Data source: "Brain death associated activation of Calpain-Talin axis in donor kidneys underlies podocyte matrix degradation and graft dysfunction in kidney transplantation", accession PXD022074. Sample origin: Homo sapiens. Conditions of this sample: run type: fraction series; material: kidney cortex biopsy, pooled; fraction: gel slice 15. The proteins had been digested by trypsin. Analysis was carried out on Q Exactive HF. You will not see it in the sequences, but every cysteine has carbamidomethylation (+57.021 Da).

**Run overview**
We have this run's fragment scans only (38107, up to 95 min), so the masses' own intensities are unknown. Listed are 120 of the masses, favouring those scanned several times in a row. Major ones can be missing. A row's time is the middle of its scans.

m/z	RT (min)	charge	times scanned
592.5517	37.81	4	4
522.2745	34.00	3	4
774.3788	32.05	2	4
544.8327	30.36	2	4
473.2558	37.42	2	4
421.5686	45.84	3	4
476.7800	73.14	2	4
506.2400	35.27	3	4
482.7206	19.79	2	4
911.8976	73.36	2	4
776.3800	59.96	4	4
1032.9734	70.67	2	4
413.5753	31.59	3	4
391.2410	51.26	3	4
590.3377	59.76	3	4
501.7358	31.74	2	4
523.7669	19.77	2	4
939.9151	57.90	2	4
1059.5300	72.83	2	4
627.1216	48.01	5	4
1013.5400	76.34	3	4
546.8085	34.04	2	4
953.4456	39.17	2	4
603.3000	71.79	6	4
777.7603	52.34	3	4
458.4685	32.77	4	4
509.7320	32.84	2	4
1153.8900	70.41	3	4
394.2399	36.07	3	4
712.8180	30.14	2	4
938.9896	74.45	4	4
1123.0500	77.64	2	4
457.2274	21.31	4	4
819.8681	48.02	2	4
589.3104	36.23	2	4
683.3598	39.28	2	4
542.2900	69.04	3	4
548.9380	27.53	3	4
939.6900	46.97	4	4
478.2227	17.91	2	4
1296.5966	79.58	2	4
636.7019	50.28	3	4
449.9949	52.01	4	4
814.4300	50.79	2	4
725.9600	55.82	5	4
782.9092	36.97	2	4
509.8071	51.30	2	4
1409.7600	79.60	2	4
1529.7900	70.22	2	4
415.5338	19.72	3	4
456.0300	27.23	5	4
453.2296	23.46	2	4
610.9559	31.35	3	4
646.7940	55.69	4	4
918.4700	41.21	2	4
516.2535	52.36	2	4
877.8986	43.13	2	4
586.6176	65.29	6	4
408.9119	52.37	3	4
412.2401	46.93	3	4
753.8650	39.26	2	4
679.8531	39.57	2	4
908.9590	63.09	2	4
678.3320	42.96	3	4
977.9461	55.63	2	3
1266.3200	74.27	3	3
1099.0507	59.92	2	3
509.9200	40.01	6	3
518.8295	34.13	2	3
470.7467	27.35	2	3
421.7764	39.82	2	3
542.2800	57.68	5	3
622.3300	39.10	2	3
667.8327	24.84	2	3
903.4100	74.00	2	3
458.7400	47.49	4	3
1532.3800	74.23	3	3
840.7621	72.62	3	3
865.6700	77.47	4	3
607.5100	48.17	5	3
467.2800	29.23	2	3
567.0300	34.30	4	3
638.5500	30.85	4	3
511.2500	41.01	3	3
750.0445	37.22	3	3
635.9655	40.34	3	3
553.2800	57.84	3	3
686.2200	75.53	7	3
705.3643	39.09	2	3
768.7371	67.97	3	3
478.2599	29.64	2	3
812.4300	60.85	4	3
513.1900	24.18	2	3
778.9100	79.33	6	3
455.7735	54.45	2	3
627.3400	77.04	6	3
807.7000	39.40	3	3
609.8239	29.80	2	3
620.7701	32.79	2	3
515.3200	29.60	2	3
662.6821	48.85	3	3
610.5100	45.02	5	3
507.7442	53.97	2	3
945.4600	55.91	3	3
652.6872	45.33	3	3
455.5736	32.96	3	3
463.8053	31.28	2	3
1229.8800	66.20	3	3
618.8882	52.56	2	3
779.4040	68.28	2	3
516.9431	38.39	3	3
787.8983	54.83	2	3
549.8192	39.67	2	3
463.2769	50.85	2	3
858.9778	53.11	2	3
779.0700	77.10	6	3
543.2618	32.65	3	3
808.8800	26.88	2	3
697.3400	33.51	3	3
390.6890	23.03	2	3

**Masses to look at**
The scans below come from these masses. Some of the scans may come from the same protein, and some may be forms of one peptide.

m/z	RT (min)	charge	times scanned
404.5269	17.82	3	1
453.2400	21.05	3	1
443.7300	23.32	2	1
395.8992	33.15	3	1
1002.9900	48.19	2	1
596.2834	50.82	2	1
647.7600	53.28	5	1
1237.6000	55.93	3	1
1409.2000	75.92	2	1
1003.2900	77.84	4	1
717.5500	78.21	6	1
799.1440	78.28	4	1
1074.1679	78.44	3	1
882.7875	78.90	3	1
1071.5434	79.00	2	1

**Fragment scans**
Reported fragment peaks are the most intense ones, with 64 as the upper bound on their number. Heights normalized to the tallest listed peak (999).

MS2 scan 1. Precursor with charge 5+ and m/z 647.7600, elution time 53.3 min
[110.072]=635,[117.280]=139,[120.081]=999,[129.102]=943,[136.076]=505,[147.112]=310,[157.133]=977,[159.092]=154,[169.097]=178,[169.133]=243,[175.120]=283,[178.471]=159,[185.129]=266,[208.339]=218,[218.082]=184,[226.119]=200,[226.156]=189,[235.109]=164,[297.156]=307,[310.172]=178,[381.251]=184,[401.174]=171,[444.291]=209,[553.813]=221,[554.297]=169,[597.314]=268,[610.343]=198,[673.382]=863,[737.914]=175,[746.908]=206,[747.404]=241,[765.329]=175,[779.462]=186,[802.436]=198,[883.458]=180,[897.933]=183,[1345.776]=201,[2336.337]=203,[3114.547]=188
Peak identities:
147.112: y1
1345.776: y11
673.382: y11++
746.908: y12++
235.109: b2
553.813: b10++
610.343: b11++
129.102: y1-H2O
737.914: y12-H2O++
802.436: y13-NH3++
226.119: internal PGA
297.156: internal PAQ
381.251: internal PVLA
110.072: imm(H)
120.081: imm(F)
747.404: y12++ 13C
Sequences that fit:
#1 FSPKEHPVLALPGAPAQFPVLEEHRPLQK as its M+2 isotope, probability 0.55

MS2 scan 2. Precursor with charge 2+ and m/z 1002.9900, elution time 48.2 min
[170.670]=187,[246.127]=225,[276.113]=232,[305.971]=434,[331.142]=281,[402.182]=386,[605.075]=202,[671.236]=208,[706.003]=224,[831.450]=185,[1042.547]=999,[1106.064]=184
Peak identities:
1042.547: y11
331.142: b3
402.182: b4
246.127: a2
Sequences that fit:
#1 CIGAIAM(ox)TEPGAGSDLQGIK, probability 0.60

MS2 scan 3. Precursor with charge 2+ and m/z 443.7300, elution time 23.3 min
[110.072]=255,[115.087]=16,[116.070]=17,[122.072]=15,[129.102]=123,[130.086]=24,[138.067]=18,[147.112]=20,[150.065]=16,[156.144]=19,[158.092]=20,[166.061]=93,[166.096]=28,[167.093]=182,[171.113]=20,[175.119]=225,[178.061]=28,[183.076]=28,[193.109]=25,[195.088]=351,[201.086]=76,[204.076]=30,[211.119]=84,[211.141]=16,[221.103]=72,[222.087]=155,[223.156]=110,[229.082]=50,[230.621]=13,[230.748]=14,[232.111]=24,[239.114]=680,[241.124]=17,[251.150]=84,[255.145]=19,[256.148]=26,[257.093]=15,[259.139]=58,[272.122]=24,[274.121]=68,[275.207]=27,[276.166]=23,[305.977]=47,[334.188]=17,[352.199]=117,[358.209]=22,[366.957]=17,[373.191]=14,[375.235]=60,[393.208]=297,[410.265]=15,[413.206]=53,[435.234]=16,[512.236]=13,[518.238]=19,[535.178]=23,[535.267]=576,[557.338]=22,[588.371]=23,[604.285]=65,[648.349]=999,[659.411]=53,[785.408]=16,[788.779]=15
Peak identities:
175.119: y1
276.166: y2
375.235: y3
535.267: y4
648.349: y5
785.408: y6
393.208: y6++
239.114: b2
352.199: b3
158.092: y1-NH3
259.139: y2-NH3
358.209: y3-NH3
518.238: y4-NH3
221.103: b2-H2O
334.188: b3-H2O
211.119: a2
223.156: internal HI-CO
251.150: internal HI
274.121: internal IC
373.191: internal ICV
110.072: imm(H)
Sequences that fit:
#1 THICVTR, probability 0.99

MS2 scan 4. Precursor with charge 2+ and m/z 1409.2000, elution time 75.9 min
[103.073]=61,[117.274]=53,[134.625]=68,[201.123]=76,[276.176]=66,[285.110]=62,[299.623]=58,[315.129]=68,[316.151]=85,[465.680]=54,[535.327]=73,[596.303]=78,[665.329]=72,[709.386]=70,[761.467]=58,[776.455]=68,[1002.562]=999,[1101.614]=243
Peak identities:
535.327: y4
776.455: y6
1002.562: y8
1101.614: y9
201.123: b2
316.151: b3
315.129: internal DAQ
596.303: internal PELQQ
709.386: internal PELQQL
Sequences that fit:
#1 SLDAQSVYVATDSESYVPELQQLFK, probability 0.90

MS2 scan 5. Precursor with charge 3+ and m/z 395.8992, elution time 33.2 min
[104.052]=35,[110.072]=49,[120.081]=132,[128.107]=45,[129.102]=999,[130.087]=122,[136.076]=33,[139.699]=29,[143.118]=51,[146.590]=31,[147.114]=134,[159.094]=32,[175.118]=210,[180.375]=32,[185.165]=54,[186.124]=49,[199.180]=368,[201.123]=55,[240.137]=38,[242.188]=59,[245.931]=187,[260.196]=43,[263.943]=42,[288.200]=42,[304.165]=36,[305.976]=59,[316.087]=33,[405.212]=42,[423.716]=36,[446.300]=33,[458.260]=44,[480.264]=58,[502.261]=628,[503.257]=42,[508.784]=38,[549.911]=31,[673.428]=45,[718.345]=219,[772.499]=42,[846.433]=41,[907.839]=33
Peak identities:
175.118: y1
304.165: y2
405.212: y3
502.261: y4
718.345: y6
846.433: y7
423.716: y7++
480.264: y8++
199.180: a2
458.260: internal LKTD
Sequences that fit:
#1 LLLKTDPTER, probability 0.99

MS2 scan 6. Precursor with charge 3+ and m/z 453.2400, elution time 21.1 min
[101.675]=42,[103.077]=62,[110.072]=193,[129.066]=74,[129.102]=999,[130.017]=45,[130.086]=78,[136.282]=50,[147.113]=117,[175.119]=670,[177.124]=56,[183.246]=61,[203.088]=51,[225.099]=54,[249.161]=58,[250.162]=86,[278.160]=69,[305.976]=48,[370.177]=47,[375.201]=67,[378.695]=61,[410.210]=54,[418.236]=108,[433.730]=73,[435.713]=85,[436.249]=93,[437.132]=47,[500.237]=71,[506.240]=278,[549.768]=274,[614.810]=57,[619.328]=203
Peak identities:
175.119: y1
375.201: y3
506.240: y4
619.328: y5
378.695: y6++
614.810: y10++
410.210: y10+++
129.102: b2++
225.099: internal SH
110.072: imm(H)
Sequences that fit:
#1 KKEQSHIMAER as its M+1 isotope, probability 0.99

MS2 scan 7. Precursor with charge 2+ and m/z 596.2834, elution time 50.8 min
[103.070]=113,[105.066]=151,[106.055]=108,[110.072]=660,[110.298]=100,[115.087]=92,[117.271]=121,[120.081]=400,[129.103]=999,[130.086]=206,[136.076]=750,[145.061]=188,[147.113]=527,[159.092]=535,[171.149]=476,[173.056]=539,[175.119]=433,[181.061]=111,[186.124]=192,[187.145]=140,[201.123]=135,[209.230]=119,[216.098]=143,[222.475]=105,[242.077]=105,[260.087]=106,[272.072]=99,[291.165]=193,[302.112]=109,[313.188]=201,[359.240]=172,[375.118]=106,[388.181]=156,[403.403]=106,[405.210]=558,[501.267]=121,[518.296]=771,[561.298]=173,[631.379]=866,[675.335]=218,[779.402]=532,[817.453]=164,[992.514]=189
Peak identities:
147.113: y1
291.165: y3
405.210: y4
518.296: y5
631.379: y6
817.453: y7
173.056: b2
260.087: b3
375.118: b4
129.103: y1-H2O
130.086: y1-NH3
388.181: y4-NH3
501.267: y5-NH3
242.077: b3-H2O
145.061: a2
302.112: internal DW
159.092: imm(W)
Sequences that fit:
#1 DGSDWILNGSK, probability 0.99

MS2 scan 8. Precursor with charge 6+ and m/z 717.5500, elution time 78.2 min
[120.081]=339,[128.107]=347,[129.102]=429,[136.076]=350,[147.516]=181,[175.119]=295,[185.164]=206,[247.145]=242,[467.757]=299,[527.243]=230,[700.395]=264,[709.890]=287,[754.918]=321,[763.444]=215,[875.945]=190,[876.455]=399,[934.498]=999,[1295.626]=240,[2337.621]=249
Peak identities:
175.119: y1
700.395: y5
934.498: y7
467.757: y7++
709.890: b13++
875.945: b16++
247.145: internal VF
120.081: imm(F)
136.076: imm(Y)
Sequences that fit:
#1 YLPGHKLPENVVAMSNLSEAVQDADLLVFVIPHQFIHR as its M+3 isotope, probability 0.45
#2 YLPGHKLPENVVAMSN(deam)LSEAVQDADLLVFVIPHQFIHR as its M+2 isotope, probability 0.10
The extra dalton could be deamidation or an isotope peak.

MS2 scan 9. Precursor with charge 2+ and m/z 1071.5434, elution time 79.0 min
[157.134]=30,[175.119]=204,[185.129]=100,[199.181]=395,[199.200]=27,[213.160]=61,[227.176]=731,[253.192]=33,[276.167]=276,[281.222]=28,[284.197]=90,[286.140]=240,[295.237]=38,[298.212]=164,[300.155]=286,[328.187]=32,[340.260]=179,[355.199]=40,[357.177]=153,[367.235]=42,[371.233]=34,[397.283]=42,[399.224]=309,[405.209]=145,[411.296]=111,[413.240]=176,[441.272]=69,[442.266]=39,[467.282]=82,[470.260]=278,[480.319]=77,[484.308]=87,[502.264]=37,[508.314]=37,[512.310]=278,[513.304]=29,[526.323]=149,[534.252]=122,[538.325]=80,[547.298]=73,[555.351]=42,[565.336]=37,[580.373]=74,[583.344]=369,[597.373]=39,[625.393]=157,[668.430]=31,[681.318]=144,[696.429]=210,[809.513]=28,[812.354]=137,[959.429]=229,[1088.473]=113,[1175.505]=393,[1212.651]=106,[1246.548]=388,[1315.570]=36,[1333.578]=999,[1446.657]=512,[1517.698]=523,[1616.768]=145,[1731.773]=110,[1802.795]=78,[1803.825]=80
Peak identities:
175.119: y1
276.167: y2
405.209: y3
534.252: y4
681.318: y5
812.354: y6
959.429: y7
1088.473: y8
1175.505: y9
1246.548: y10
1333.578: y11
1446.657: y12
1517.698: y13
1616.768: y14
227.176: b2
340.260: b3
411.296: b4
526.323: b5
625.393: b6
696.429: b7
809.513: b8
1315.570: y11-H2O
508.314: b5-H2O
199.181: a2
668.430: a7
157.134: internal IA-CO
185.129: internal IA
284.197: internal VAI
286.140: internal ADV
298.212: internal LIA
300.155: internal IAD
357.177: internal ADVA
399.224: internal IADV
413.240: internal LIAD
Sequences that fit:
#1 LLIADVAISASEFMFEETR, probability 0.99

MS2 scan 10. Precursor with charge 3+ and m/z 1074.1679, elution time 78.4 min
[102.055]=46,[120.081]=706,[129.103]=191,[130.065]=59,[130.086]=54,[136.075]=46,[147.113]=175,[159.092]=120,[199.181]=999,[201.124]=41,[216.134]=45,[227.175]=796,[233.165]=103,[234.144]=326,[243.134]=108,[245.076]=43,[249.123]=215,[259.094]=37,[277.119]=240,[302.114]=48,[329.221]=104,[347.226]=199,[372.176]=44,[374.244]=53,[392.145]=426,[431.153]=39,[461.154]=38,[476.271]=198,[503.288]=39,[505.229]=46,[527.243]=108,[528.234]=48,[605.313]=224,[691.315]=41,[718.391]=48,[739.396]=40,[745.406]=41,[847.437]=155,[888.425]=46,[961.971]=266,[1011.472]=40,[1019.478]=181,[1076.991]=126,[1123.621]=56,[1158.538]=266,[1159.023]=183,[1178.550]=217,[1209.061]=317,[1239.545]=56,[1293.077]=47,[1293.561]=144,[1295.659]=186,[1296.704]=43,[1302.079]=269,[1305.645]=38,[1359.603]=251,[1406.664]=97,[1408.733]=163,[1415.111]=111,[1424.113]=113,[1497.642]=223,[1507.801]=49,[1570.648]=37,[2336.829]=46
Peak identities:
147.113: y1
234.144: y2
347.226: y3
476.271: y4
605.313: y5
718.391: y6
847.437: y7
1178.550: y10
1293.561: y11
1406.664: y12
888.425: y15++
961.971: y16++
1019.478: y17++
1076.991: y18++
1158.538: y19++
1209.061: y20++
1302.079: y21++
1359.603: y22++
1424.113: y23++
1497.642: y24++
227.175: b2
374.244: b3
503.288: b4
129.103: y1-H2O
130.086: y1-NH3
216.134: y2-H2O
329.221: y3-H2O
1293.077: y21-H2O++
1415.111: y23-H2O++
199.181: a2
201.124: internal LS
243.134: internal EI
245.076: internal ED
249.123: internal FE-CO
259.094: internal EE
277.119: internal FE
302.114: internal DW
372.176: internal EIE
392.145: internal FED
431.153: internal EDW
461.154: internal SEDE
505.229: internal LFED
102.055: imm(E)
120.081: imm(F)
136.075: imm(Y)
159.092: imm(W)
Sequences that fit:
#1 LLFEDWTYDDFRNVLDSEDEIEELSK, probability 0.99

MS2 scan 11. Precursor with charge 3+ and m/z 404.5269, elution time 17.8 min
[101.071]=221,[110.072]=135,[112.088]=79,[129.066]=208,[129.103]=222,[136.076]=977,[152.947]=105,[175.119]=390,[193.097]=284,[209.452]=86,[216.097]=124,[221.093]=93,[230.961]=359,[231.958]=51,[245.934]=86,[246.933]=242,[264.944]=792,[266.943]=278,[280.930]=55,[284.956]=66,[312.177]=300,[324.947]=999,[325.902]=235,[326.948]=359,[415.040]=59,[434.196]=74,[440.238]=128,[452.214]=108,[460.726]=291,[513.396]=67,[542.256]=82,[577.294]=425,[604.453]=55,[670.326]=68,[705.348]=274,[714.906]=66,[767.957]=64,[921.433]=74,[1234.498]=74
Peak identities:
175.119: y1
312.177: y2
440.238: y3
577.294: y4
705.348: y5
460.726: y7++
542.256: y8++
129.066: b2
452.214: y7-NH3++
101.071: a2
193.097: internal GY-CO
216.097: internal SQ
221.093: internal GY
110.072: imm(H)
112.088: imm(R-NH3)
136.076: imm(Y)
Sequences that fit:
#1 AGYSQQHQHR, probability 0.99

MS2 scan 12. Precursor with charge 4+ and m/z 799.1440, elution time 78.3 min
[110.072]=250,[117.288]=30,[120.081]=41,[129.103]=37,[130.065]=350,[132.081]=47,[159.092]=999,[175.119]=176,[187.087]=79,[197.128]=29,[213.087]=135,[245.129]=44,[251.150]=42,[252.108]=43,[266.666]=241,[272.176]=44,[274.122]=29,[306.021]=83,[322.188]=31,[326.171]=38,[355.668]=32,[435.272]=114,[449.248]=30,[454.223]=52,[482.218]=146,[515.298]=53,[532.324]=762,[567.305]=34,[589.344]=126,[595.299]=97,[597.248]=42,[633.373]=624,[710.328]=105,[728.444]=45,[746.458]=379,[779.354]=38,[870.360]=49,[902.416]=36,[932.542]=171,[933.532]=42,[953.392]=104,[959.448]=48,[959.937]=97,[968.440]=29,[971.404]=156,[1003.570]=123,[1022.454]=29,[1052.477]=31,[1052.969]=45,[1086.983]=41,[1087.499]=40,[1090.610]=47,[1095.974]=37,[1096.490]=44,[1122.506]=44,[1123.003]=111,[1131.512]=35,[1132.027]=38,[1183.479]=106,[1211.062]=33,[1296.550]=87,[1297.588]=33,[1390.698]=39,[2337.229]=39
Peak identities:
175.119: y1
435.272: y3
532.324: y4
266.666: y4++
633.373: y5
746.458: y6
932.542: y7
1003.570: y8
1090.610: y9
274.122: b2
482.218: b4
595.299: b5
710.328: b6
355.668: b6++
870.360: b7
971.404: b8
1183.479: b10
1296.550: b11
902.416: b15++
959.448: b16++
1052.477: b17++
1131.512: b19++
515.298: y4-NH3
728.444: y6-H2O
953.392: b8-H2O
1086.983: b18-H2O++
1087.499: b18-NH3++
1122.506: b19-H2O++
1123.003: b19-NH3++
454.223: a4
567.305: a5
213.087: internal PD
245.129: internal PF
251.150: internal HL
252.108: internal HN
322.188: internal AHL
326.171: internal PDI
110.072: imm(H)
120.081: imm(F)
159.092: imm(W)
1052.969: b17++ 13C
Sequences that fit:
#1 LCAHLDCTPDIWALHNWSAWLTPFLR, probability 0.99

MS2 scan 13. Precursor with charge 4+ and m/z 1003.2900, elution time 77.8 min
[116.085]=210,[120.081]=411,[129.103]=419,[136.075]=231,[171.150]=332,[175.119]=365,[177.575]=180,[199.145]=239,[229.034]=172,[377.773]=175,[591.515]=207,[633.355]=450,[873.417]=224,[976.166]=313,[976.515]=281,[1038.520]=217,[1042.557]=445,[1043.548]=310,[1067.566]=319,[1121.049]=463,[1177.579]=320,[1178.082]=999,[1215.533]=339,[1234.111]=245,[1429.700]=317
Peak identities:
175.119: y1
1042.557: y9
1121.049: y20++
1177.579: y21++
1234.111: y22++
1429.700: y25++
199.145: b2
633.355: b12++
171.150: a2
120.081: imm(F)
136.075: imm(Y)
1178.082: y21++ 13C
Sequences that fit:
#1 VVSLKPEVAQVDLYILGQADHFIGNCVSSFTAFVKR as its M+2 isotope, probability 0.60

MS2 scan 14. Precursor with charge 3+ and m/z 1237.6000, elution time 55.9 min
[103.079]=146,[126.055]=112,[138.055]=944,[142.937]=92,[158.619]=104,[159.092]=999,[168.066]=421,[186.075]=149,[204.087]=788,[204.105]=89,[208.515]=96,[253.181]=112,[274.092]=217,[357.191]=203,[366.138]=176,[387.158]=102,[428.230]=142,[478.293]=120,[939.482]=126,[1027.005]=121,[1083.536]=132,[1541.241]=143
Peak identities: none made
Sequences that fit: unknown

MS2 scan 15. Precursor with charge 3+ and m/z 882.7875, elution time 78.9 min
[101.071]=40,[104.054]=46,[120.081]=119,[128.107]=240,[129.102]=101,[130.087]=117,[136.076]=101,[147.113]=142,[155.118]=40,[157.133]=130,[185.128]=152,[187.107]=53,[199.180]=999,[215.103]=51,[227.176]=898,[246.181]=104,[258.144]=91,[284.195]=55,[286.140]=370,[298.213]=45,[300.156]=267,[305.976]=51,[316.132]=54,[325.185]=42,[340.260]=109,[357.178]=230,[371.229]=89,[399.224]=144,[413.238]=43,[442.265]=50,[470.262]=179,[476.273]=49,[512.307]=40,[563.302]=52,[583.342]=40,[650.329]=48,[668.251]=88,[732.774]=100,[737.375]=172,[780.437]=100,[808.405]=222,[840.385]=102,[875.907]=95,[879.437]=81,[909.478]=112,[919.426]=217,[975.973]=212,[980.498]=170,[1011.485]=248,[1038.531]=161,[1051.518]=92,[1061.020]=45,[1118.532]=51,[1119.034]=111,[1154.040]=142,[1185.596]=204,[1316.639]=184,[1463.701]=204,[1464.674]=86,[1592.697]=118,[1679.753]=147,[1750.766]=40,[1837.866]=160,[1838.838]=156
Relative to scan 9, this peptide measures about 504.27 Da heavier. Shared peaks include that scan's b2 and b3. Moved by the same mass: that scan's y2 to 780.437 (y6 here), y3 to 909.478 (y7 here), y4 to 1038.531 (y8 here), y5 to 1185.596 (y9 here), y6 to 1316.639 (y10 here).
Peak identities:
147.113: y1
246.181: y2
780.437: y6
909.478: y7
1038.531: y8
1185.596: y9
1316.639: y10
1463.701: y11
840.385: y13++
875.907: y14++
919.426: y15++
975.973: y16++
1011.485: y17++
1061.020: y18++
1118.532: y19++
227.176: b2
340.260: b3
129.102: y1-H2O
130.087: y1-NH3
199.180: a2
157.133: internal IA-CO
185.128: internal IA
187.107: internal DV-CO
215.103: internal DV
284.195: internal VAI
286.140: internal ADV
298.213: internal LIA
300.156: internal IAD
357.178: internal ADVA
371.229: internal VAIS
399.224: internal IADV
413.238: internal LIAD
104.054: imm(M)
120.081: imm(F)
136.076: imm(Y)
1119.034: y19++ 13C
Sequences that fit:
#1 LLIADVAISASEFMFEETRNYVK, probability 0.99

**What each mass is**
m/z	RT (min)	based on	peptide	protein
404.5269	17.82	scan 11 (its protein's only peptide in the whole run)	AGYSQQHQHR	DNAJB14 (rests on one peptide)
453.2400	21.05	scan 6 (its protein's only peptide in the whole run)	KKEQSHIMAER as its M+1 isotope	SGK2 (rests on one peptide)
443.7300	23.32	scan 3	THICVTR	ACADL
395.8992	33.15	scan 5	LLLKTDPTER	MAPKAPK3
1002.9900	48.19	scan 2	CIGAIAM(ox)TEPGAGSDLQGIK (uncertain)	ACADL, if the peptide is right
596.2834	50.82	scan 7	DGSDWILNGSK	ACADL
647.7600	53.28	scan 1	FSPKEHPVLALPGAPAQFPVLEEHRPLQK as its M+2 isotope (uncertain)	POFUT1, if the peptide is right
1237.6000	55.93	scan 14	unassigned	-
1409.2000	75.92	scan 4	SLDAQSVYVATDSESYVPELQQLFK	POFUT1
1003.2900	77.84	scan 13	VVSLKPEVAQVDLYILGQADHFIGNCVSSFTAFVKR as its M+2 isotope (uncertain)	POFUT1, if the peptide is right
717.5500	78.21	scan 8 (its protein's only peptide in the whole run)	YLPGHKLPENVVAMSNLSEAVQDADLLVFVIPHQFIHR as its M+3 isotope (only a guess)	GPD1L, if the peptide is right (rests on one peptide)
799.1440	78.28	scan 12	LCAHLDCTPDIWALHNWSAWLTPFLR	NUDT19
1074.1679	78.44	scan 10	LLFEDWTYDDFRNVLDSEDEIEELSK	CHID1
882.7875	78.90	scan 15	LLIADVAISASEFMFEETRNYVK	ACADL
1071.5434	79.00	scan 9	LLIADVAISASEFMFEETR	ACADL

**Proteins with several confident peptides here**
- Scans 3, 7, 9 and 15: 4 peptides of Long-chain specific acyl-CoA dehydrogenase, mitochondrial (ACADL, P28330). These scans cover residues 191-201, 293-315 and 339-345 of its 430 residues. Scan 2 may belong here too.